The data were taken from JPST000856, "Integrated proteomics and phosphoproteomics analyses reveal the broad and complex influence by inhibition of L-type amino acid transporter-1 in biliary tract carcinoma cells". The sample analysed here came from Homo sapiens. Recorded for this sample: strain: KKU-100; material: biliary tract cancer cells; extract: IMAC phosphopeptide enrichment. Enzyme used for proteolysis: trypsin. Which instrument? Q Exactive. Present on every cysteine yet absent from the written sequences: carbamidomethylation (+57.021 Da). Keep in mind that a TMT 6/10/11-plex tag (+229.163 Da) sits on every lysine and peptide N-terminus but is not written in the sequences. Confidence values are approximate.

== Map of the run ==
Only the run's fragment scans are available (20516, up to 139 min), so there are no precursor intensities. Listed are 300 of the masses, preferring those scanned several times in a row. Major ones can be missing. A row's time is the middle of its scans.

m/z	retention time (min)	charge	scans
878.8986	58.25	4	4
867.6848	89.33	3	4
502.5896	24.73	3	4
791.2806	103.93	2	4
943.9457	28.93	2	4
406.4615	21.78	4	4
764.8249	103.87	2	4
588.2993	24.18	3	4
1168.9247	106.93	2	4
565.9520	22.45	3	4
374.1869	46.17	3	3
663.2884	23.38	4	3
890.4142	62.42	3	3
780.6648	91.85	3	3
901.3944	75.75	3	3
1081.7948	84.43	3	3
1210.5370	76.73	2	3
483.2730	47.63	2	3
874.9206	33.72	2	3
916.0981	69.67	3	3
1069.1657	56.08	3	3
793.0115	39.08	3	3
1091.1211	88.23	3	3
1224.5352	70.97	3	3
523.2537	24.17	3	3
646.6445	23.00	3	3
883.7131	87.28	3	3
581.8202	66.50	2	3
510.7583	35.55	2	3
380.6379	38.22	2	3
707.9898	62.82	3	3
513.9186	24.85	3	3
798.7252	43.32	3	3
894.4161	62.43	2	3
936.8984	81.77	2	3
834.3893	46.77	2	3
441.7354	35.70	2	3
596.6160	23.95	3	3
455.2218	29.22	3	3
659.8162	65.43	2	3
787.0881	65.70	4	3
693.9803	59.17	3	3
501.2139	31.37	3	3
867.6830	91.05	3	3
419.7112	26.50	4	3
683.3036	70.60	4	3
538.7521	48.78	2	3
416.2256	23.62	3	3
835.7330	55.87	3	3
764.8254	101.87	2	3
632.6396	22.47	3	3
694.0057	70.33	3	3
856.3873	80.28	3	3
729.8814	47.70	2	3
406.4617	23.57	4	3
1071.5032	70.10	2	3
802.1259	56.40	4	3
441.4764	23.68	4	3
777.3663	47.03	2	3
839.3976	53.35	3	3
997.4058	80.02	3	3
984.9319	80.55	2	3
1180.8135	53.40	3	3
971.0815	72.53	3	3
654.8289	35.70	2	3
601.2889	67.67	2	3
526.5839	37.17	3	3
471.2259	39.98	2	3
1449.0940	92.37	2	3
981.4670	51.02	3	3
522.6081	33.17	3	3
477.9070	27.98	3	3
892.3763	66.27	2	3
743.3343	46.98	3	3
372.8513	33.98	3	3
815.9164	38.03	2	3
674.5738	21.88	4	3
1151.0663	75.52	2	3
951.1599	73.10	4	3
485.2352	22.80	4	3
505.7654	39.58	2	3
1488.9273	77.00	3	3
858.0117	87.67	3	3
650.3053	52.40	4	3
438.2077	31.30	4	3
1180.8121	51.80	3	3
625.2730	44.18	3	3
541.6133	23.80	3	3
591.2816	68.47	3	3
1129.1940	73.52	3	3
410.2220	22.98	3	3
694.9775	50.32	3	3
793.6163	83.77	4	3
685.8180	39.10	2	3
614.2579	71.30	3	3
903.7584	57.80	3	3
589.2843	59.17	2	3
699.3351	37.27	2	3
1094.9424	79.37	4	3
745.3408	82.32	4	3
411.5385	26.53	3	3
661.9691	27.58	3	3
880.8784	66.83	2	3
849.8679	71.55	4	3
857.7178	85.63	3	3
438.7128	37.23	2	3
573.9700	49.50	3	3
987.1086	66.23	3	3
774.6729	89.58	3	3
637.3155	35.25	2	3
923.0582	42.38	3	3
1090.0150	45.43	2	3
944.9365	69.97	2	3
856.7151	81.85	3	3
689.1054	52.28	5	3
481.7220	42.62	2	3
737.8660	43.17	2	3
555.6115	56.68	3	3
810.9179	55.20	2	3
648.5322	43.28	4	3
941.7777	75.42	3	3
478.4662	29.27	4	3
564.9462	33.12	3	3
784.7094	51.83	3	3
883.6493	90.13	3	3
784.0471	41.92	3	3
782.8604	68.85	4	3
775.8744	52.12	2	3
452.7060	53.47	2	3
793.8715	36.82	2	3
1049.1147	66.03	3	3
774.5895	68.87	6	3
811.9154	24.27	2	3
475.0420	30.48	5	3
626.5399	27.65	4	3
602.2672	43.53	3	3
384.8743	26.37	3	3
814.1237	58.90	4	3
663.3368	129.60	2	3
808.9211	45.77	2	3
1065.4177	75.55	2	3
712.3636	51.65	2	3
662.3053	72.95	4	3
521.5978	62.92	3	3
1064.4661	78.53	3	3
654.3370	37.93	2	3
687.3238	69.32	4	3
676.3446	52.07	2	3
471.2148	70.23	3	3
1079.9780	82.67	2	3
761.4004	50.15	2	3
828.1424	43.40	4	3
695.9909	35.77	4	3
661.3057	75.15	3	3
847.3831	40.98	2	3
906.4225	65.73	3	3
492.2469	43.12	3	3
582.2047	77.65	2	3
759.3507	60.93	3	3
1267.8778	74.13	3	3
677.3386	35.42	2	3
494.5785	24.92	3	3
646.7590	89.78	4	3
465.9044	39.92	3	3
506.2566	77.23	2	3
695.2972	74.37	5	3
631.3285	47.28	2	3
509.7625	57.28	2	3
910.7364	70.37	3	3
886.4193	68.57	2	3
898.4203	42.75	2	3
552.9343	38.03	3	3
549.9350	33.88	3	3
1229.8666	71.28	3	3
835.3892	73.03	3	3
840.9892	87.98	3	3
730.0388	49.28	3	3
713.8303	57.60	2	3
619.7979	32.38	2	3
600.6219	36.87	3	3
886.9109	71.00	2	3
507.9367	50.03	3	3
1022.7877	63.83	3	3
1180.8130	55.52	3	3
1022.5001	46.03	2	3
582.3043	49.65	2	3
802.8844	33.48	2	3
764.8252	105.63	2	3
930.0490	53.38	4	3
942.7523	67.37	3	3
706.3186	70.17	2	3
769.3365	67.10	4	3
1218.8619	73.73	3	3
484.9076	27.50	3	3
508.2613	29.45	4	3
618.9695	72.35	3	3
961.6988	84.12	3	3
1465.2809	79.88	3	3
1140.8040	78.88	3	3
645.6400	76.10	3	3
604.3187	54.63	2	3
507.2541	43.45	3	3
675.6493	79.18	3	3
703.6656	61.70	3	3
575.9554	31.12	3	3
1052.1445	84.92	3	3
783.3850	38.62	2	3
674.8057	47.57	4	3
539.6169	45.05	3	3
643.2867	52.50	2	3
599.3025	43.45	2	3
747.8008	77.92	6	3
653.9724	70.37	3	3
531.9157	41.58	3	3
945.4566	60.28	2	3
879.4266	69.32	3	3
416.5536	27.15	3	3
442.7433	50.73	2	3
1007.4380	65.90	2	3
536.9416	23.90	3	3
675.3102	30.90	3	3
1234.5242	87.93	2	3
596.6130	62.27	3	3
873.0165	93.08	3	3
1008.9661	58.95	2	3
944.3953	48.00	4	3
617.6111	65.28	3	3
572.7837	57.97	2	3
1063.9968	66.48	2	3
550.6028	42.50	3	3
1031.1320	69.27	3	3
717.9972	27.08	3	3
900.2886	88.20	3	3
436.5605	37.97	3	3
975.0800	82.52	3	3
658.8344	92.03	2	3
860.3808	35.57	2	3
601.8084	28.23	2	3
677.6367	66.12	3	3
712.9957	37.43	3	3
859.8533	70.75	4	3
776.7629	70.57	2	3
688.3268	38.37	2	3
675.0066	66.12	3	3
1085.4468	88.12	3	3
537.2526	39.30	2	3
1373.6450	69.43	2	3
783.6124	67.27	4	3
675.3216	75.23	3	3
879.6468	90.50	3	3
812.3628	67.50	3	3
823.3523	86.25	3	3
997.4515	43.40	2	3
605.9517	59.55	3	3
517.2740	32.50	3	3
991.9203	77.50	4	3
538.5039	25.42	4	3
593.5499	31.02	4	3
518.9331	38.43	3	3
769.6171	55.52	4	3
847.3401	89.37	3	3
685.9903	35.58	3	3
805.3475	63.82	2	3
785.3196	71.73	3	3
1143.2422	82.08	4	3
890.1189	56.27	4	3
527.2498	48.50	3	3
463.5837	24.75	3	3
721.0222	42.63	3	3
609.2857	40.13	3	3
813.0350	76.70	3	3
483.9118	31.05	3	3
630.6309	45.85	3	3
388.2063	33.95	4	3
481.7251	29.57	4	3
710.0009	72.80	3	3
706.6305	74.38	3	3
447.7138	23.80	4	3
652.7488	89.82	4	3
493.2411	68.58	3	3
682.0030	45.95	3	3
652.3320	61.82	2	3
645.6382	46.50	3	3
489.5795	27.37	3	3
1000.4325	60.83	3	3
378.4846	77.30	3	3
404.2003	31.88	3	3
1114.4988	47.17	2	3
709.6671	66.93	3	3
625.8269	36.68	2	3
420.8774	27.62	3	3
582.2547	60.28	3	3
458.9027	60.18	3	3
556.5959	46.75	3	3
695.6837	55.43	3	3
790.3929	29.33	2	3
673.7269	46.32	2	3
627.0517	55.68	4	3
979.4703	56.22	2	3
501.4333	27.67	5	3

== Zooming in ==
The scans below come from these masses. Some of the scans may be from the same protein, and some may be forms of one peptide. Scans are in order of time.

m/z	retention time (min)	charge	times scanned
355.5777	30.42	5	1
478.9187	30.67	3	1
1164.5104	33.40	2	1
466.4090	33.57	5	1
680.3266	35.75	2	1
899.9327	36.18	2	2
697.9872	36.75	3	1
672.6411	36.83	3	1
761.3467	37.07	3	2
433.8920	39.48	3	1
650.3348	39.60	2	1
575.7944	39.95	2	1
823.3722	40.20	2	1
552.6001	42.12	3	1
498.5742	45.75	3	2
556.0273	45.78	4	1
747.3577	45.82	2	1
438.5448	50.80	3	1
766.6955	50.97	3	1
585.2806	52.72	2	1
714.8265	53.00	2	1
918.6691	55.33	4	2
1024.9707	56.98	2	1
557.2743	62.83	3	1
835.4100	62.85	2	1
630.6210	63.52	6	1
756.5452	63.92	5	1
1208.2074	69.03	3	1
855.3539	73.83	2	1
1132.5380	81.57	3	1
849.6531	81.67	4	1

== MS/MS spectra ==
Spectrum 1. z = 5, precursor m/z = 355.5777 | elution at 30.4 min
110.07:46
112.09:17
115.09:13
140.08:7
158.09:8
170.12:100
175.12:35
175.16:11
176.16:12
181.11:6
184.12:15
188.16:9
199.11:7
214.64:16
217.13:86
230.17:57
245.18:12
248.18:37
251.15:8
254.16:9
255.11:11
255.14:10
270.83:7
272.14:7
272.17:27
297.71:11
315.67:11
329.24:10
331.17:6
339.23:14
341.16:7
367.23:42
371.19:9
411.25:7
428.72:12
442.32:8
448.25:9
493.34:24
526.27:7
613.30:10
Peak assignments:
- 110.07: Imm-H
- 112.09: Imm-R-NH3
- 158.09: y1-NH3
- 175.12: y1
- 184.12: b1++
- 214.64: y3++
- 230.17: cleaved tag
- 251.15: b4+++
- 254.16: y2-H2O
- 255.14: y2-NH3
- 272.17: y2
- 315.67: y5++
- 339.23: a1
- 367.23: b1
- 371.19: y6-H2O++
- 411.25: y3-NH3
- 428.72: y7++
- 526.27: y4-NH3
- 613.30: y5-NH3
Candidate: HLDRS[Phospho]PESDRPR
Reliability: high
Source protein: RNA-binding protein 15 (RBM15, Q96T37)

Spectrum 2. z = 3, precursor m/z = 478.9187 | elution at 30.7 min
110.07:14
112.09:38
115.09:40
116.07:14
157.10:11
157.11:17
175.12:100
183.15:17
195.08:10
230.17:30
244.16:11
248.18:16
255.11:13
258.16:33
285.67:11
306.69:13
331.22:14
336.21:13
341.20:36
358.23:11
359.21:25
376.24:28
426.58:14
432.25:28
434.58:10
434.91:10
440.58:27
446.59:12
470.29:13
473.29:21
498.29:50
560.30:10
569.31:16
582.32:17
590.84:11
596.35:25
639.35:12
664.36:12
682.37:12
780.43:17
Peak assignments:
- 112.09: Imm-R-NH3
- 157.11: y1-H2O
- 175.12: y1
- 230.17: cleaved tag
- 258.16: b2++
- 306.69: b3++
- 331.22: a1
- 341.20: b4-H3PO4++
- 359.21: b1
- 498.29: b2-NH3
- 639.35: y5-NH3
Candidate: ERPS[Phospho]PIRDR
Reliability: high
Source protein: RNA-binding protein 15 (RBM15, Q96T37)

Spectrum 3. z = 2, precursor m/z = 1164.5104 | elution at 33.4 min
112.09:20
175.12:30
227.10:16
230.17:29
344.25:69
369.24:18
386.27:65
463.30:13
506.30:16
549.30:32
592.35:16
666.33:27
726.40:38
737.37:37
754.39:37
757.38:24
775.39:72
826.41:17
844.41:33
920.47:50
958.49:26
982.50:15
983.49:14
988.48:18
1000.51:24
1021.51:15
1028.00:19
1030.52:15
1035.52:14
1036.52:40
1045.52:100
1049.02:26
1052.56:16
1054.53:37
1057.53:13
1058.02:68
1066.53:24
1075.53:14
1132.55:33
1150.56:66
Peak assignments:
- 112.09: Imm-R-NH3
- 175.12: y1
- 230.17: cleaved tag
- 386.27: b1
- 506.30: b2-NH3
- 549.30: y5
- 666.33: b3-NH3
- 726.40: a4
- 737.37: b4-NH3
- 754.39: b4
- 757.38: y7-H2O
- 775.39: y7
- 844.41: y8-H3PO4
- 920.47: b6-H3PO4
- 1000.51: y9-H3PO4
- 1132.55: b8-H3PO4
Candidate: RHCAPS[Phospho]PDRS[Phospho]PELSSSR
Reliability: high
Source protein: RNA-binding protein 15 (RBM15, Q96T37)

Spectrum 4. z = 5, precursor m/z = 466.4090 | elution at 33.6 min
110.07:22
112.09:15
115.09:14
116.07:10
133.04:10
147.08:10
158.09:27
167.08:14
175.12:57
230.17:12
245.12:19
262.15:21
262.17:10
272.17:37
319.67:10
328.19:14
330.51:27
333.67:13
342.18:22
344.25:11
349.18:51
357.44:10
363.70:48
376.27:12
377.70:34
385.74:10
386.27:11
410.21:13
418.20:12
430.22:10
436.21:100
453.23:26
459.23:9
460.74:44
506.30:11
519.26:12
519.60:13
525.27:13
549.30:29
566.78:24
Same neutral mass as scan 3, at another charge and at about the same time. Recurring here: that scan's b1, y1 and y5.
Peak assignments:
- 110.07: Imm-H
- 112.09: Imm-R-NH3
- 133.04: Imm-C(cam)
- 158.09: y1-NH3
- 175.12: y1
- 230.17: cleaved tag
- 245.12: y2-NH3
- 262.15: y2
- 262.17: b2++
- 333.67: b3-NH3++
- 342.18: b3++
- 349.18: y3
- 377.70: b4++
- 386.27: b1
- 418.20: y4-H2O
- 436.21: y4
- 460.74: b6-H3PO4++
- 506.30: b2-NH3
- 549.30: y5
- 566.78: b8-H3PO4++
Candidate: RHCAPS[Phospho]PDRS[Phospho]PELSSSR
Reliability: high
Source protein: RNA-binding protein 15 (RBM15, Q96T37)

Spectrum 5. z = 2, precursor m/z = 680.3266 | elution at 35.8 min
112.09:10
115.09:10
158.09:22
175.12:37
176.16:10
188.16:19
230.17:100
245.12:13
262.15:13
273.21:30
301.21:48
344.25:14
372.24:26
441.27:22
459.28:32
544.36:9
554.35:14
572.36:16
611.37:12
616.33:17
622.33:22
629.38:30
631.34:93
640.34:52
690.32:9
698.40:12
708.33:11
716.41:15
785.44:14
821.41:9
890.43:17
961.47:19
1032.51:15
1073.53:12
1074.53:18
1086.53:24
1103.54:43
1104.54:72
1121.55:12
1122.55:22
Peak assignments:
- 112.09: Imm-R-NH3
- 158.09: y1-NH3
- 175.12: y1
- 230.17: cleaved tag
- 245.12: y2-NH3
- 262.15: y2
- 273.21: a1
- 301.21: b1
- 344.25: a2
- 372.24: b2
- 441.27: b3-H2O
- 459.28: b3
- 544.36: a4
- 554.35: b4-H2O
- 572.36: b4
- 611.37: b5-H2O
- 629.38: b5
- 631.34: parent-H3PO4++
- 690.32: y7-H3PO4
- 698.40: b6-H2O
- 716.41: b6
- 785.44: b7-H2O
- 890.43: y9-H3PO4
- 961.47: y10-H3PO4
Candidate: AASLGSSQS[Phospho]SR
Reliability: very low
Next best: AASLGSS[Phospho]QSSR, very low; AAS[Phospho]LGSSQSSR, very low; AASLGS[Phospho]SQSSR, very low
The site of the modification is ambiguous.
Source protein: Isoform 5 of Calpastatin (CAST, P20810-5)

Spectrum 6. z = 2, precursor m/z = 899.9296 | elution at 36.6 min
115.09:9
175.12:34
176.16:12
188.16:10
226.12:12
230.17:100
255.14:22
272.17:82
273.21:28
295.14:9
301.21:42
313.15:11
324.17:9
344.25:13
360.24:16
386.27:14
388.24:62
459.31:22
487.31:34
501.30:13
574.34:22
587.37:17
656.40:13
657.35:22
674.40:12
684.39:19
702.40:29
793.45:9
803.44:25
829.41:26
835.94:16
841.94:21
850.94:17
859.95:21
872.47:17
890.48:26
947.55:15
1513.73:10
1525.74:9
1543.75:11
Peak assignments:
- 175.12: y1
- 226.12: int. PQ
- 230.17: cleaved tag
- 255.14: y2-NH3
- 272.17: y2
- 273.21: a1
- 295.14: int. PQS-H2O
- 301.21: b1
- 313.15: int. PQS
- 360.24: a2
- 388.24: b2
- 459.31: a3
- 487.31: b3
- 574.34: b4
- 674.40: a5
- 684.39: b5-H2O
- 702.40: b5
- 803.44: b6
- 829.41: y8
- 850.94: parent-H3PO4++
- 872.47: b7-H3PO4
Candidate: ASVSQTS[Phospho]PQSASSPR
Reliability: low
Next best: ASVSQTSPQSASS[Phospho]PR, low
The site of the modification is ambiguous.
Source protein: RB1-inducible coiled-coil protein 1 (RB1CC1, Q8TDY2)

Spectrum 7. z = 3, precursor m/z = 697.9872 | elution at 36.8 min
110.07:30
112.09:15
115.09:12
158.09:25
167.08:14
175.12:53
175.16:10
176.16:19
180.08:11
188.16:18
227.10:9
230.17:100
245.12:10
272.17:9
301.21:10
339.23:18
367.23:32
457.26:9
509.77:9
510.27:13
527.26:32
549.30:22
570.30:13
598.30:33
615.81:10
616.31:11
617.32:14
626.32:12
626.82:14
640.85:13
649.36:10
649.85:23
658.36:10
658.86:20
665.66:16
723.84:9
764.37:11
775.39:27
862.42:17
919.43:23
Relative to scan 3, this peptide measures about 236.07 Da lighter. The peaks in common include that scan's y1, y5 and y7.
Peak assignments:
- 110.07: Imm-H
- 112.09: Imm-R-NH3
- 158.09: y1-NH3
- 175.12: y1
- 227.10: int. PE
- 230.17: cleaved tag
- 245.12: y2-NH3
- 339.23: a1
- 367.23: b1
- 509.77: y9++
- 527.26: b2
- 549.30: y5
- 570.30: a3
- 598.30: b3
- 615.81: y11++
- 616.31: y11++ 13C
- 764.37: b5-H3PO4
- 775.39: y7
- 862.42: y8
Candidate: HCAPS[Phospho]PDRSPELSSSR
Reliability: high
Source protein: RNA-binding protein 15 (RBM15, Q96T37)

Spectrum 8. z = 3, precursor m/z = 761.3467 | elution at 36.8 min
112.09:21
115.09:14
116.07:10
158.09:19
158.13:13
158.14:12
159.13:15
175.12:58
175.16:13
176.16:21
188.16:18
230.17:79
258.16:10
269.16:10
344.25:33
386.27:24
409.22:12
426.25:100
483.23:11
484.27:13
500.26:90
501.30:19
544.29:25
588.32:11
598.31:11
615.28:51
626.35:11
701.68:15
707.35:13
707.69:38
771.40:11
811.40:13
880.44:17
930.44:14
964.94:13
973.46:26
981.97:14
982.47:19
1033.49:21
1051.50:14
Peak assignments:
- 112.09: Imm-R-NH3
- 158.09: y1-NH3
- 175.12: y1
- 230.17: cleaved tag
- 258.16: y2-CH4SO
- 386.27: b1
- 484.27: b2-NH3
- 500.26: y4-CH4SO
- 501.30: b2
- 598.31: b3-NH3
- 615.28: y5-CH4SO
- 771.40: b5-H3PO4
- 1033.49: b7-H3PO4
Candidate: RDNSS[Phospho]FDKDDNQM[Oxidation]R
Reliability: low
Next best: RDNS[Phospho]SFDKDDNQM[Oxidation]R, very low
The site of the modification is ambiguous.
Source protein: R3H domain-containing protein 1 (R3HDM1, Q15032)

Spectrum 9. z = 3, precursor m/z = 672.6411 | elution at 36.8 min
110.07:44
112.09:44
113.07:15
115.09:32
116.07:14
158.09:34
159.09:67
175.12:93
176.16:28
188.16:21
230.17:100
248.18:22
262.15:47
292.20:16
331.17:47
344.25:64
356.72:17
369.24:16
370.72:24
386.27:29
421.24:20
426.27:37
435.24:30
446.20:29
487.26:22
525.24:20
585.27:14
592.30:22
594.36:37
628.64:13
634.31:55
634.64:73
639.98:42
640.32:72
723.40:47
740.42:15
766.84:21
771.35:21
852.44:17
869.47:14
Peak assignments:
- 112.09: Imm-R-NH3
- 158.09: y1-NH3
- 159.09: Imm-W
- 175.12: y1
- 230.17: cleaved tag
- 262.15: y2
- 331.17: y3-H3PO4
- 370.72: b5++
- 386.27: b1
- 426.27: b2-NH3
- 435.24: b6++
- 446.20: y4-H3PO4
- 525.24: y9-H3PO4++
- 594.36: b4-NH3
- 639.98: parent-H3PO4+++
- 640.32: parent-H3PO4+++ 13C
- 723.40: b5-NH3
- 740.42: b5
- 766.84: y14-H3PO4++
- 852.44: b6-NH3
- 869.47: b6
Candidate: RGPAEESSSWRDS[Phospho]SR
Reliability: fairly high
Next best: RGPAEESSSWRDSS[Phospho]R, very low
The site of the modification is ambiguous.
Source protein: Eukaryotic translation initiation factor 3 subunit A (EIF3A, Q14152)

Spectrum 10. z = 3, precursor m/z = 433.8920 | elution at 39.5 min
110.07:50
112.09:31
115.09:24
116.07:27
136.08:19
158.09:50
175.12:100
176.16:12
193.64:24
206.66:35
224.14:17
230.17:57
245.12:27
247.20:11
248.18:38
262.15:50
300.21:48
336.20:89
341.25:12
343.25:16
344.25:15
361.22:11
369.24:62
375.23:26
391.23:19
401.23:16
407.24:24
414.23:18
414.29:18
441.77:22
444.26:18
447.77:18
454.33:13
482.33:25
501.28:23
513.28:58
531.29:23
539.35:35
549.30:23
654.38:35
Peak assignments:
- 112.09: Imm-R-NH3
- 158.09: y1-NH3
- 175.12: y1
- 193.64: b1++
- 230.17: cleaved tag
- 245.12: y2-NH3
- 262.15: y2
- 336.20: b4++
- 375.23: y3
- 401.23: parent-H3PO4+++
- 414.23: b6-H3PO4++
- 444.26: y4-H3PO4
- 482.33: b2-NH3
- 531.29: y5-H3PO4
- 539.35: b3-NH3
- 654.38: b4-NH3
Candidate: RLGDSS[Phospho]LSR
Reliability: fairly high
Next best: RLGDS[Phospho]SLSR, very low
The site of the modification is ambiguous.
Source protein: Eukaryotic translation initiation factor 3 subunit A (EIF3A, Q14152)

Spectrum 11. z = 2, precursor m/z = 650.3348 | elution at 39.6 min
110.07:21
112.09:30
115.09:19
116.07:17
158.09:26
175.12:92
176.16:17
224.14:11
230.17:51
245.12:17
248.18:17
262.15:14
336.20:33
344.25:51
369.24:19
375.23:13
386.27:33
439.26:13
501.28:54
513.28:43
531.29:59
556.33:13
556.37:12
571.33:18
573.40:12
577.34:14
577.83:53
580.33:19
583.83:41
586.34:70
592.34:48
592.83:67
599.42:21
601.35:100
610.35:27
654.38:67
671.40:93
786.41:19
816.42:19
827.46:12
The same neutral mass as scan 10, in a different charge state and at about the same time. Recurring here: that scan's b4++, y1, y2 and y3.
Peak assignments:
- 112.09: Imm-R-NH3
- 158.09: y1-NH3
- 175.12: y1
- 230.17: cleaved tag
- 245.12: y2-NH3
- 262.15: y2
- 336.20: b4++
- 375.23: y3
- 386.27: b1
- 531.29: y5-H3PO4
- 556.37: b3
- 601.35: parent-H3PO4++
- 654.38: b4-NH3
- 671.40: b4
- 816.42: y8-H3PO4
- 827.46: b6-H3PO4
Candidate: RLGDSS[Phospho]LSR
Reliability: fairly high
Next best: RLGDS[Phospho]SLSR, very low
The site of the modification is ambiguous.
Source protein: Eukaryotic translation initiation factor 3 subunit A (EIF3A, Q14152)

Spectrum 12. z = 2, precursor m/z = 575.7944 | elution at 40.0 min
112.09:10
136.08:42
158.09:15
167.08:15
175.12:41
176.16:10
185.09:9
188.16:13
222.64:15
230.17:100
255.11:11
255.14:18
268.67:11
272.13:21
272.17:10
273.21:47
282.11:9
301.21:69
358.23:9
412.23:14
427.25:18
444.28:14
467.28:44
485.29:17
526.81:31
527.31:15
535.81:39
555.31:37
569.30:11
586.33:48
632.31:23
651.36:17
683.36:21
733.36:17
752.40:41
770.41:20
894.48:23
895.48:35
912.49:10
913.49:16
Peak assignments:
- 112.09: Imm-R-NH3
- 158.09: y1-NH3
- 175.12: y1
- 230.17: cleaved tag
- 272.13: y2-NH3
- 273.21: a1
- 301.21: b1
- 467.28: b3-H3PO4
- 526.81: parent-H3PO4++
- 569.30: y5-NH3
- 586.33: y5
- 651.36: b5-H3PO4
- 752.40: y7-H3PO4
Candidate: APS[Phospho]PSINR
Reliability: high
Source protein: Rab5 GDP/GTP exchange factor (RABGEF1, Q9UJ41)

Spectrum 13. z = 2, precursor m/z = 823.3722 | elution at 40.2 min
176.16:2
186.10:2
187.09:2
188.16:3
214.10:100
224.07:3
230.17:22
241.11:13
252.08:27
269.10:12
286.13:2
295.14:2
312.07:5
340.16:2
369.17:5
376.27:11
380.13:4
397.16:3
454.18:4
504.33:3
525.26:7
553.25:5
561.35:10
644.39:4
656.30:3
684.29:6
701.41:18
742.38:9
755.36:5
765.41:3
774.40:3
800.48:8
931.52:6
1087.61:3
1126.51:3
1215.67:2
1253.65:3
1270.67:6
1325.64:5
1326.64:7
Peak assignments: none
Candidate: no peptide assigned

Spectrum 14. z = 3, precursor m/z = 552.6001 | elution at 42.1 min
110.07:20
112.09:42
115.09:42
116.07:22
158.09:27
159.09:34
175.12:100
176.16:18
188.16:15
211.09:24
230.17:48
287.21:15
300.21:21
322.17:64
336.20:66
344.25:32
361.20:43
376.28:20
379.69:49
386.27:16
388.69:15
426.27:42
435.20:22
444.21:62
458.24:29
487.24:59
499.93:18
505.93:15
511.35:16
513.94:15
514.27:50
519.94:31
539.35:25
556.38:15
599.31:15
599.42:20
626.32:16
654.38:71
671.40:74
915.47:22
Peak assignments:
- 112.09: Imm-R-NH3
- 158.09: y1-NH3
- 159.09: Imm-W
- 175.12: y1
- 230.17: cleaved tag
- 322.17: y5-H3PO4++
- 336.20: b4++
- 361.20: y2
- 379.69: y6-H3PO4++
- 386.27: b1
- 426.27: b2-NH3
- 444.21: y7-H3PO4++
- 458.24: b6++
- 487.24: y4-H3PO4
- 519.94: parent-H3PO4+++
- 539.35: b3-NH3
- 556.38: b3
- 599.31: b9-H3PO4++
- 654.38: b4-NH3
- 671.40: b4
- 915.47: b6
Candidate: RGLDEDRGS[Phospho]WR
Reliability: high
Source protein: Eukaryotic translation initiation factor 3 subunit A (EIF3A, Q14152)

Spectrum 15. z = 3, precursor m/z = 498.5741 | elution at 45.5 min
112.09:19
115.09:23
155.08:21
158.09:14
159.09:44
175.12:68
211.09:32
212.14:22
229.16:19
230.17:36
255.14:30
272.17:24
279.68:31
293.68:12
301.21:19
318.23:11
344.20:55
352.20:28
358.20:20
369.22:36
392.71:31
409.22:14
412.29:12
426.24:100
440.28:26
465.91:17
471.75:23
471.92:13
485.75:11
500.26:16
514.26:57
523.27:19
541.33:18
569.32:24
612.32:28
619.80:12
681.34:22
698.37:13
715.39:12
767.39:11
Peak assignments:
- 112.09: Imm-R-NH3
- 155.08: int. GP
- 158.09: y1-NH3
- 159.09: Imm-W
- 175.12: y1
- 229.16: b2++
- 230.17: cleaved tag
- 255.14: y2-NH3
- 272.17: y2
- 293.68: b3++
- 301.21: b1
- 352.20: y3-NH3
- 358.20: b4++
- 369.22: y3
- 392.71: b5-H3PO4++
- 409.22: y4-NH3
- 426.24: y4
- 440.28: b2-NH3
- 465.91: parent-H3PO4+++
- 485.75: b6-H3PO4++
- 514.26: b7-H3PO4++
- 569.32: b3-NH3
- 612.32: y5
- 681.34: y6-H3PO4
- 698.37: b4-NH3
- 715.39: b4
Candidate: AREES[Phospho]WGPPR
Reliability: high
Source protein: Eukaryotic translation initiation factor 3 subunit A (EIF3A, Q14152)

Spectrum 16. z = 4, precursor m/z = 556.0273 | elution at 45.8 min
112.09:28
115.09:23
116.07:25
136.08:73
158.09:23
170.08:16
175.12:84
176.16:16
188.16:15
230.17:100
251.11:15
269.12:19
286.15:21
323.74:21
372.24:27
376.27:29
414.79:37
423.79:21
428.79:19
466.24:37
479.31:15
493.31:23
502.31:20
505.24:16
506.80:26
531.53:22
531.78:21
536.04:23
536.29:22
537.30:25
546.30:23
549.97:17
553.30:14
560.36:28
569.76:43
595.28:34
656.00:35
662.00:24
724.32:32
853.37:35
Peak assignments:
- 112.09: Imm-R-NH3
- 136.08: Imm-Y
- 158.09: y1-NH3
- 175.12: y1
- 230.17: cleaved tag
- 286.15: y2-NH3
- 372.24: b3-H3PO4++
- 428.79: b4-H3PO4++
- 466.24: y3
- 493.31: b5-H3PO4++
- 505.24: y7++
- 531.53: parent-H3PO4++++
- 531.78: parent-H3PO4++++ 13C
- 569.76: y8++
- 595.28: y4
- 724.32: y5
- 853.37: y6
Candidate: S[Phospho]KSIEEREEEYQR
Reliability: low
Next best: SKS[Phospho]IEEREEEYQR, low
The site of the modification is ambiguous.
Source protein: R3H domain-containing protein 1 (R3HDM1, Q15032) (or a close relative)

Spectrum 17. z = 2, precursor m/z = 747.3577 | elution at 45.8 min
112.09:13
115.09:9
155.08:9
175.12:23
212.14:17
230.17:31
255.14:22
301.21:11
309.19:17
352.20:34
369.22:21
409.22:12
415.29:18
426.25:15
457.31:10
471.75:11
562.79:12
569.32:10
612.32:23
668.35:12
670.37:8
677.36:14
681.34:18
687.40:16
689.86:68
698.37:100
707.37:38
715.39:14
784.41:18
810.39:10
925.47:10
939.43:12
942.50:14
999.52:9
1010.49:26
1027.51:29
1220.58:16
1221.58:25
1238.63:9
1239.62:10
Same neutral mass as scan 15, in a different charge state and at about the same time. Shared peaks include that scan's b1, b4, y1, y3, y4 and y5.
Peak assignments:
- 112.09: Imm-R-NH3
- 155.08: int. GP
- 175.12: y1
- 230.17: cleaved tag
- 255.14: y2-NH3
- 301.21: b1
- 352.20: y3-NH3
- 369.22: y3
- 409.22: y4-NH3
- 426.25: y4
- 457.31: b2
- 562.79: b8-H3PO4++
- 569.32: b3-NH3
- 612.32: y5
- 681.34: y6-H3PO4
- 687.40: a4
- 698.37: parent-H3PO4++
- 715.39: b4
- 784.41: b5-H3PO4
- 810.39: y7-H3PO4
- 939.43: y8-H3PO4
- 1027.51: b7-H3PO4
Candidate: AREES[Phospho]WGPPR
Reliability: high
Source protein: Eukaryotic translation initiation factor 3 subunit A (EIF3A, Q14152)

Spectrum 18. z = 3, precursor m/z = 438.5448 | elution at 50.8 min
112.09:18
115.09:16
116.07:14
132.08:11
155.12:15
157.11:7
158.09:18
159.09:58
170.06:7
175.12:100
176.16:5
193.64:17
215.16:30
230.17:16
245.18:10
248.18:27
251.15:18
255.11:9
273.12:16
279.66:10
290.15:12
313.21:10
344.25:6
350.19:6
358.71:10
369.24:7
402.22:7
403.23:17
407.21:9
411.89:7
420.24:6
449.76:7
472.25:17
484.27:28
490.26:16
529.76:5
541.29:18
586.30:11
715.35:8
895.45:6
Peak assignments:
- 112.09: Imm-R-NH3
- 157.11: y1-H2O
- 158.09: y1-NH3
- 159.09: Imm-W
- 175.12: y1
- 193.64: b1++
- 230.17: cleaved tag
- 251.15: b2++
- 273.12: y2-NH3
- 279.66: b3++
- 290.15: y2
- 403.23: y3
- 407.21: b5-H3PO4++
- 472.25: y4-H3PO4
- 484.27: b2-NH3
- 541.29: b3-NH3
- 715.35: y6-H3PO4
Candidate: RDGWS[Phospho]LDR
Reliability: high
Source protein: RNA-binding protein 15 (RBM15, Q96T37)

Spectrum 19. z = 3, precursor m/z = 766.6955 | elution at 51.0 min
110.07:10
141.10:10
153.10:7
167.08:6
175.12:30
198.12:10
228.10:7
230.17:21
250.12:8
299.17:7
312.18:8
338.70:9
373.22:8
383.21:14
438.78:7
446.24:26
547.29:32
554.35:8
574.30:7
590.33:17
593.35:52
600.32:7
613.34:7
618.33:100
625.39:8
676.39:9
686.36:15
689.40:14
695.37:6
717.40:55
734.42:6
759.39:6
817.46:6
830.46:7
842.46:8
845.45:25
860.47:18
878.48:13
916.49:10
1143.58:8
Peak assignments:
- 110.07: Imm-H
- 175.12: y1
- 230.17: cleaved tag
- 299.17: int. AVQ
- 312.18: y2
- 338.70: y6-H3PO4++
- 383.21: y3
- 446.24: b2
- 547.29: b3
- 590.33: a4
- 593.35: y5
- 600.32: b4-H2O
- 618.33: b4
- 676.39: y6-H3PO4
- 689.40: a5
- 717.40: b5
- 817.46: a6
- 845.45: b6
- 860.47: y8-H3PO4
- 916.49: b7
- 1143.58: b10-H3PO4
Candidate: TDTAVQATGS[Phospho]VPST[Phospho]PIAHR
Reliability: low
Next best: TDTAVQAT[Phospho]GSVPST[Phospho]PIAHR, very low
The site of the modification is ambiguous.
Source protein: Nuclear distribution protein nudE homolog 1 (NDE1, Q9NXR1)

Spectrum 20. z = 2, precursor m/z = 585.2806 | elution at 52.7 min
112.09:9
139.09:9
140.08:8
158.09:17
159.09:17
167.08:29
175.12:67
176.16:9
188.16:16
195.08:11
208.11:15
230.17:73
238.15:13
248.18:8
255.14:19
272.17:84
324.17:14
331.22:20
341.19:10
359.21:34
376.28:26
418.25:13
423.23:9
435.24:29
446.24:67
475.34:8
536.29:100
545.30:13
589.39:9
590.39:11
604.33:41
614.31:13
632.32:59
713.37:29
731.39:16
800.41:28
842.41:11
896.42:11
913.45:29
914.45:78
Peak assignments:
- 112.09: Imm-R-NH3
- 158.09: y1-NH3
- 159.09: Imm-W
- 175.12: y1
- 230.17: cleaved tag
- 255.14: y2-NH3
- 272.17: y2
- 331.22: a1
- 341.19: y3-H3PO4
- 359.21: b1
- 418.25: a2
- 446.24: b2
- 536.29: parent-H3PO4++
- 604.33: a3
- 614.31: b3-H2O
- 632.32: b3
- 731.39: b4
- 800.41: b5-H3PO4
Candidate: ESWVS[Phospho]PR
Reliability: high
Source protein: ZZ-type zinc finger-containing protein 3 (ZZZ3, Q8IYH5)

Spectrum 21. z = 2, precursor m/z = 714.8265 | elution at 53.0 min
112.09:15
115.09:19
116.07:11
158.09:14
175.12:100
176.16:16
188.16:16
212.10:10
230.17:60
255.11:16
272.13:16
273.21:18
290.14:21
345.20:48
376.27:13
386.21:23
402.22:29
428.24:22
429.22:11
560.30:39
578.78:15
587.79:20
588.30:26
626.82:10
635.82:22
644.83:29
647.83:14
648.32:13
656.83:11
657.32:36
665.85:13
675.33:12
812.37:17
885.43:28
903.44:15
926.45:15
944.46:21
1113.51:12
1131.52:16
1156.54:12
Peak assignments:
- 112.09: Imm-R-NH3
- 158.09: y1-NH3
- 175.12: y1
- 230.17: cleaved tag
- 272.13: y2-H2O
- 290.14: y2
- 345.20: b1
- 402.22: b2
- 428.24: y3-H2O
- 429.22: y3-NH3
- 560.30: a3
- 578.78: b8-H3PO4++
- 588.30: b3
- 657.32: b4-H3PO4
- 885.43: b6-H3PO4
Candidate: DGWS[Phospho]LDRDR
Reliability: high
Source protein: RNA-binding protein 15 (RBM15, Q96T37)

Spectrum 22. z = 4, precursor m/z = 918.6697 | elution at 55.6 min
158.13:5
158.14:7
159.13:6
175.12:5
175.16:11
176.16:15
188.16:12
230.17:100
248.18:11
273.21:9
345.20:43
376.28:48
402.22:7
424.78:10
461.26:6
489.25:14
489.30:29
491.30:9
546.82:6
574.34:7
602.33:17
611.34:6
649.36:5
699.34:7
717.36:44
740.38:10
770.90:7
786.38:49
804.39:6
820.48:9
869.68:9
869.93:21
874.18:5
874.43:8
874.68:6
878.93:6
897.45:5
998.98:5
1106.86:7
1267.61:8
Peak assignments:
- 230.17: cleaved tag
- 345.20: b1
- 376.28: y1
- 402.22: b2
- 424.78: y3++
- 461.26: a3
- 489.25: b3
- 489.30: y4++
- 491.30: y2
- 546.82: y5++
- 574.34: a4
- 602.33: b4
- 611.34: y6++
- 649.36: b9-H3PO4++
- 699.34: b5-H2O
- 717.36: b5
- 740.38: y8++
- 770.90: b11-H3PO4++
- 786.38: b6-H3PO4
Candidate: N[Deamidated]GSLDS[Phospho]PGKQDT[Phospho]EEDEEEDEKDK
Reliability: fairly high
Source protein: Nuclear migration protein nudC (NUDC, Q9Y266)

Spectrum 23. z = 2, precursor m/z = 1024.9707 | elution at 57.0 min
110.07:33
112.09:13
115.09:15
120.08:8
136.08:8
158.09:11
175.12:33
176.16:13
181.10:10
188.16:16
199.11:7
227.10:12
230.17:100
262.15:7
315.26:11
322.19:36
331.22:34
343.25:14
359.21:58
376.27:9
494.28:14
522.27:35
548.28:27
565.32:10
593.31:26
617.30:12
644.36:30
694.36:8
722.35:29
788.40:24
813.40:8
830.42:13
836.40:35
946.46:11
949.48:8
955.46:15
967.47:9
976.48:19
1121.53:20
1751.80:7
Peak assignments:
- 112.09: Imm-R-NH3
- 120.08: Imm-F
- 136.08: Imm-Y
- 158.09: y1-NH3
- 175.12: y1
- 199.11: int. PE-CO
- 227.10: int. PE
- 230.17: cleaved tag
- 322.19: y2
- 331.22: a1
- 359.21: b1
- 494.28: a2
- 522.27: b2
- 548.28: y4
- 565.32: a3
- 593.31: b3
- 617.30: y5-H3PO4
- 694.36: a4
- 722.35: b4
- 830.42: y7-H3PO4
- 836.40: b5
- 949.48: b6
- 1121.53: b8
Candidate: EYAENIGDGRS[Phospho]PEFR
Reliability: high
Source protein: Beta-catenin-like protein 1 (CTNNBL1, Q8WYA6)

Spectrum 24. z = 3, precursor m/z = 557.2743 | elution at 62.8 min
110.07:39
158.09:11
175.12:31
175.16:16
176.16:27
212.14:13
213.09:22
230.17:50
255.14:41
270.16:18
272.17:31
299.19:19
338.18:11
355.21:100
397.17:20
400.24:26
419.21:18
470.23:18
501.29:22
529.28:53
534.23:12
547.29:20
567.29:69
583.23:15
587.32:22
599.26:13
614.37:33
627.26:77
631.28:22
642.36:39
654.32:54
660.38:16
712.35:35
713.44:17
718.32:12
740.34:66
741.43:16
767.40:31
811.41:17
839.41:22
Peak assignments:
- 158.09: y1-NH3
- 175.12: y1
- 213.09: int. PD
- 230.17: cleaved tag
- 255.14: y2-NH3
- 272.17: y2
- 355.21: y3-CH4SO
- 397.17: b1
- 400.24: b2-H3PO4
- 419.21: y3
- 470.23: y4-CH4SO
- 529.28: b3-H3PO4
- 534.23: y4
- 567.29: y5-CH4SO
- 599.26: a3
- 627.26: b3
- 631.28: y5
- 642.36: b4-H3PO4
- 654.32: y6-CH4SO
- 712.35: a4
- 718.32: y6
- 740.34: b4
- 741.43: b5-H3PO4
- 767.40: y7-CH4SO
- 811.41: a5
- 839.41: b5
Candidate: S[Phospho]TELVLSPDM[Oxidation]PR
Reliability: fairly high
Next best: ST[Phospho]ELVLSPDM[Oxidation]PR, very low
The site of the modification is ambiguous.
Source protein: RB1-inducible coiled-coil protein 1 (RB1CC1, Q8TDY2)

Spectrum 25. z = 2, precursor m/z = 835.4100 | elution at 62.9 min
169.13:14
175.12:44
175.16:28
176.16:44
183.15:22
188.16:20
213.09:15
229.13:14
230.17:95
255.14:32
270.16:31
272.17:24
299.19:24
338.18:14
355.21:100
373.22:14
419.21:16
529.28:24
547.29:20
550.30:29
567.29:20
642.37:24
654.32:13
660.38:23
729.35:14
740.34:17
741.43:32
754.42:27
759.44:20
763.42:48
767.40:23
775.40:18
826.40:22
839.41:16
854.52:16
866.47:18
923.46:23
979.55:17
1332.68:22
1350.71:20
The same neutral mass as scan 24, in a different charge state and at about the same time. The peaks in common include that scan's b4, b5, y1, y2 and y3.
Peak assignments:
- 175.12: y1
- 230.17: cleaved tag
- 255.14: y2-NH3
- 272.17: y2
- 355.21: y3-CH4SO
- 419.21: y3
- 529.28: b3-H3PO4
- 567.29: y5-CH4SO
- 642.37: b4-H3PO4
- 654.32: y6-CH4SO
- 740.34: b4
- 741.43: b5-H3PO4
- 767.40: y7-CH4SO
- 826.40: parent-H2O++
- 839.41: b5
- 854.52: b6-H3PO4
- 866.47: y8-CH4SO
- 979.55: y9-CH4SO
Candidate: S[Phospho]TELVLSPDM[Oxidation]PR
Reliability: fairly high
Next best: ST[Phospho]ELVLSPDM[Oxidation]PR, very low
The site of the modification is ambiguous.
Source protein: RB1-inducible coiled-coil protein 1 (RB1CC1, Q8TDY2)

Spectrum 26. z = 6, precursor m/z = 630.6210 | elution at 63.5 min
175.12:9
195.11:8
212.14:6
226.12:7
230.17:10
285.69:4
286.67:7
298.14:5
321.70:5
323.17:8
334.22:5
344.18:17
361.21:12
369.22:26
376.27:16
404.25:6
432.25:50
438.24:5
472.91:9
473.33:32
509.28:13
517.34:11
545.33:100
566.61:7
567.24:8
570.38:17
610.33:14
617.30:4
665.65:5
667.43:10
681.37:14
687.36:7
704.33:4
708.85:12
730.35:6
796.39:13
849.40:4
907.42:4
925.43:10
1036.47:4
Peak assignments:
- 226.12: int. GPA
- 230.17: cleaved tag
- 285.69: y3++
- 286.67: b3++
- 298.14: int. PAE
- 334.22: y4++
- 344.18: b4++
- 376.27: y1
- 472.91: b10+++
- 473.33: y2
- 570.38: y3
- 667.43: y4
- 687.36: b4
- 708.85: b10++
- 849.40: b13-H3PO4++
Candidate: RADDFPVRDDPS[Phospho]DVT[Phospho]DEDEGPAEPPPPPK
Reliability: fairly high
Source protein: Rab-like protein 6 (RABL6, Q3YEC7)

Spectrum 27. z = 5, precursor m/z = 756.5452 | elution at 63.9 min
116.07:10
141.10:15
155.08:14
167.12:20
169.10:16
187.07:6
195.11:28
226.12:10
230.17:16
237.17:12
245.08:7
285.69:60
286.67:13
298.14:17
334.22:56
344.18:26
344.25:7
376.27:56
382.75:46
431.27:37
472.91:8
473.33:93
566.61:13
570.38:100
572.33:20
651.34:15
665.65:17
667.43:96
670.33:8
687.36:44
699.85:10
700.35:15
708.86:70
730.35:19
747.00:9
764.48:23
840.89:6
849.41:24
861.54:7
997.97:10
Same neutral mass as scan 26, at another charge and at about the same time. Recurring here: that scan's b10++, b10+++, y1, y2, y3, y3++, y4 and y4++.
Peak assignments:
- 141.10: int. PA-CO
- 155.08: int. GP
- 167.12: int. PP-CO
- 169.10: int. PA
- 187.07: int. AD
- 195.11: int. PP
- 226.12: int. GPA
- 230.17: cleaved tag
- 237.17: y2++
- 245.08: int. DE
- 285.69: y3++
- 286.67: b3++
- 298.14: int. PAE
- 334.22: y4++
- 344.18: b4++
- 376.27: y1
- 382.75: y5++
- 431.27: y6++
- 472.91: b10+++
- 473.33: y2
- 570.38: y3
- 572.33: b3
- 651.34: b9++
- 667.43: y4
- 670.33: b4-NH3
- 687.36: b4
- 699.85: b10-H2O++
- 700.35: b10-NH3++
- 708.86: b10++
- 764.48: y5
- 849.41: b13-H3PO4++
- 861.54: y6
Candidate: RADDFPVRDDPS[Phospho]DVT[Phospho]DEDEGPAEPPPPPK
Reliability: fairly high
Source protein: Rab-like protein 6 (RABL6, Q3YEC7)

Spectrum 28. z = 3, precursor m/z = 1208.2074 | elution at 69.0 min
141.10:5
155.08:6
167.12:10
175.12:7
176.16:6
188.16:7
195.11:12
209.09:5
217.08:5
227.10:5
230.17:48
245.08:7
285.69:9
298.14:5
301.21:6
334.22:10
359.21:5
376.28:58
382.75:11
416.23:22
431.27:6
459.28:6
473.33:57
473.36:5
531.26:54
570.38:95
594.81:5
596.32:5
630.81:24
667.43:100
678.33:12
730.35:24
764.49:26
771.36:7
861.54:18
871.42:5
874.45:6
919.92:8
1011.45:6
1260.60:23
Compared with scan 26, the neutral mass is about 156.08 Da lighter. Recurring here: scan 26's y1, y2, y3, y3++, y4 and y4++. Shifted by that mass, divided by the ion's charge: that scan's b10++ to 630.81 (b9++ here).
Peak assignments:
- 155.08: int. GP
- 167.12: int. PP-CO
- 195.11: int. PP
- 209.09: int. EP-H2O
- 217.08: int. DE-CO
- 227.10: int. EP
- 230.17: cleaved tag
- 245.08: int. DE
- 285.69: y3++
- 298.14: int. PAE
- 301.21: b1
- 334.22: y4++
- 376.28: y1
- 382.75: y5++
- 416.23: b2
- 431.27: y6++
- 473.33: y2
- 531.26: b3
- 570.38: y3
- 630.81: b9++
- 667.43: y4
- 678.33: b4
- 764.49: y5
- 771.36: b12-H3PO4++
- 861.54: y6
- 874.45: b6
- 1260.60: b9
Candidate: ADDFPVRDDPS[Phospho]DVT[Phospho]DEDEGPAEPPPPPK
Reliability: fairly high
Source protein: Rab-like protein 6 (RABL6, Q3YEC7)

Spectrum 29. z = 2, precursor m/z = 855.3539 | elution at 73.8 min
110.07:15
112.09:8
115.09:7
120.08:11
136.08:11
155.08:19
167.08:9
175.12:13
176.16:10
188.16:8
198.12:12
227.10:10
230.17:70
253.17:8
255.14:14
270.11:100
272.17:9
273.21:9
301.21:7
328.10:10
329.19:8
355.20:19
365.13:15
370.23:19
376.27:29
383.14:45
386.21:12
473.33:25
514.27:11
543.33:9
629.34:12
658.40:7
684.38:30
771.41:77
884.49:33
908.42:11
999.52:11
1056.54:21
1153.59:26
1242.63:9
Peak assignments: none
Candidate: unidentified

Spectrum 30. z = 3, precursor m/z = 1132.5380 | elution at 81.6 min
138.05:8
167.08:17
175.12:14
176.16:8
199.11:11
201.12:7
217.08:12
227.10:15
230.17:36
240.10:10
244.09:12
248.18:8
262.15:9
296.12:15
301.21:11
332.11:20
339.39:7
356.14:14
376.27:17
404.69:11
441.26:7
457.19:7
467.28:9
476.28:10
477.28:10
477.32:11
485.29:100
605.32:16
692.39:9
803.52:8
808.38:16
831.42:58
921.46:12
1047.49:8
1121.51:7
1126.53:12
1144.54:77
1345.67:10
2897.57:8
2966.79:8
Peak assignments:
- 175.12: y1
- 199.11: int. EP-CO
- 201.12: int. SL
- 217.08: int. TD
- 227.10: int. EP
- 230.17: cleaved tag
- 244.09: int. DQ
- 262.15: y2
- 301.21: b1
- 332.11: int. SED
- 356.14: int. EPE
- 457.19: int. PEET
- 476.28: y4
- 485.29: b3-H3PO4
- 605.32: y5
- 808.38: b5
- 831.42: y7
- 921.46: b6
- 1047.49: y9
- 1121.51: y20-NH3++
- 1126.53: parent-H2O+++
- 1144.54: y10
Candidate: ATT[Phospho]PQLTDVSEDLDQQSLPSEPEETLSR
Reliability: medium
Next best: AT[Phospho]TPQLTDVSEDLDQQSLPSEPEETLSR, very low
The site of the modification is ambiguous.
Source protein: Reticulophagy regulator 2 (RETREG2, Q8NC44)

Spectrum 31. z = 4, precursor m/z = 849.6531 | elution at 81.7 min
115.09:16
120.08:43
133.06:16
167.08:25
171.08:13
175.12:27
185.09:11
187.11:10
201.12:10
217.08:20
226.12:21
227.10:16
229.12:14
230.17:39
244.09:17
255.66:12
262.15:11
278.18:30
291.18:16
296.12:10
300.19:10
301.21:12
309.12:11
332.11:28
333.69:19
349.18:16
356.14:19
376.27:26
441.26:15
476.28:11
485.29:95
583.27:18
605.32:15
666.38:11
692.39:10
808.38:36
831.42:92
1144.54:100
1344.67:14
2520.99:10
Peak assignments:
- 167.08: int. PS-H2O
- 175.12: y1
- 185.09: int. PS
- 187.11: int. VS
- 201.12: int. SL
- 217.08: int. TD
- 226.12: int. PQ
- 227.10: int. EP
- 229.12: int. DL
- 230.17: cleaved tag
- 244.09: int. DQ
- 262.15: y2
- 301.21: b1
- 332.11: int. SED
- 356.14: int. EPE
- 476.28: y4
- 485.29: b3-H3PO4
- 583.27: b3
- 605.32: y5
- 808.38: b5
- 831.42: y7
- 1144.54: y10
Candidate: ATT[Phospho]PQLTDVSEDLDQQSLPSEPEETLSR
Reliability: low
Next best: AT[Phospho]TPQLTDVSEDLDQQSLPSEPEETLSR, very low
The site of the modification is ambiguous.
Source protein: Reticulophagy regulator 2 (RETREG2, Q8NC44)

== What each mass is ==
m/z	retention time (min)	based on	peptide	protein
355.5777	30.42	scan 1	HLDRS[Phospho]PESDRPR	RBM15
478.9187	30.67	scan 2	ERPS[Phospho]PIRDR	RBM15
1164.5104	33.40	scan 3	RHCAPS[Phospho]PDRS[Phospho]PELSSSR	RBM15
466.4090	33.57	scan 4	RHCAPS[Phospho]PDRS[Phospho]PELSSSR	RBM15
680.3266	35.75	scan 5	AASLGSSQS[Phospho]SR (site uncertain)	CAST
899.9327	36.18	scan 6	ASVSQTS[Phospho]PQSASSPR (site uncertain)	RB1CC1
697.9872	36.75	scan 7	HCAPS[Phospho]PDRSPELSSSR	RBM15
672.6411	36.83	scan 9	RGPAEESSSWRDS[Phospho]SR (site uncertain)	EIF3A
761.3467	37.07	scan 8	RDNSS[Phospho]FDKDDNQM[Oxidation]R (site uncertain)	R3HDM1
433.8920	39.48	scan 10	RLGDSS[Phospho]LSR (site uncertain)	EIF3A
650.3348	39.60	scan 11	RLGDSS[Phospho]LSR (site uncertain)	EIF3A
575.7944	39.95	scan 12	APS[Phospho]PSINR	RABGEF1
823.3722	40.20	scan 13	not assigned	-
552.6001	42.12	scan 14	RGLDEDRGS[Phospho]WR	EIF3A
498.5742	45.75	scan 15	AREES[Phospho]WGPPR	EIF3A
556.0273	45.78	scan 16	S[Phospho]KSIEEREEEYQR (site uncertain)	R3HDM1 (or a close relative)
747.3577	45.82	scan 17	AREES[Phospho]WGPPR	EIF3A
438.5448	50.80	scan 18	RDGWS[Phospho]LDR	RBM15
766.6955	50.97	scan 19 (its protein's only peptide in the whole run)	TDTAVQATGS[Phospho]VPST[Phospho]PIAHR (site uncertain)	NDE1 (rests on one peptide)
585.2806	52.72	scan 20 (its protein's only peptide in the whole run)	ESWVS[Phospho]PR	ZZZ3 (rests on one peptide)
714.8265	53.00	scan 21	DGWS[Phospho]LDRDR	RBM15
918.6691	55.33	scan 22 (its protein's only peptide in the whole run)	N[Deamidated]GSLDS[Phospho]PGKQDT[Phospho]EEDEEEDEKDK	NUDC (rests on one peptide)
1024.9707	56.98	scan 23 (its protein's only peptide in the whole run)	EYAENIGDGRS[Phospho]PEFR	CTNNBL1 (rests on one peptide)
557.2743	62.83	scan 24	S[Phospho]TELVLSPDM[Oxidation]PR (site uncertain)	RB1CC1
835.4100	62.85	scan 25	S[Phospho]TELVLSPDM[Oxidation]PR (site uncertain)	RB1CC1
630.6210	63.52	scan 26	RADDFPVRDDPS[Phospho]DVT[Phospho]DEDEGPAEPPPPPK	RABL6
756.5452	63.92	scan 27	RADDFPVRDDPS[Phospho]DVT[Phospho]DEDEGPAEPPPPPK	RABL6
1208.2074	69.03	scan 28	ADDFPVRDDPS[Phospho]DVT[Phospho]DEDEGPAEPPPPPK	RABL6
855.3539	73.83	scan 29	not assigned	-
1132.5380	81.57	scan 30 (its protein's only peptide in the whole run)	ATT[Phospho]PQLTDVSEDLDQQSLPSEPEETLSR (site uncertain)	RETREG2 (rests on one peptide)
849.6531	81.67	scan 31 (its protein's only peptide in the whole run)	ATT[Phospho]PQLTDVSEDLDQQSLPSEPEETLSR (site uncertain)	RETREG2 (rests on one peptide)

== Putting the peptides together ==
- Scans 1, 2, 3, 4, 7, 18 and 21: 6 peptides of RNA-binding protein 15 (RBM15, Q96T37). These scans cover residues 618-627, 652-663, 665-681 and 697-705 of its 977 residues.
- Scans 6, 24 and 25: 2 peptides of RB1-inducible coiled-coil protein 1 (RB1CC1, Q8TDY2). These scans cover residues 237-248 and 641-655 of its 1594 residues.
- Scans 8 and 16: 2 peptides of R3H domain-containing protein 1 (R3HDM1, Q15032). These scans cover residues 258-271 and 280-292 of its 1099 residues. 1 of the peptides could also come from a close relative.
- Scans 9, 10, 11, 14, 15 and 17: 4 peptides of Eukaryotic translation initiation factor 3 subunit A (EIF3A, Q14152). These scans cover residues 877-885, 1020-1030, 1184-1193 and 1250-1264 of its 1382 residues.
- Scans 26, 27 and 28: 2 peptides of Rab-like protein 6 (RABL6, Q3YEC7). These scans cover residues 585-613 of its 729 residues.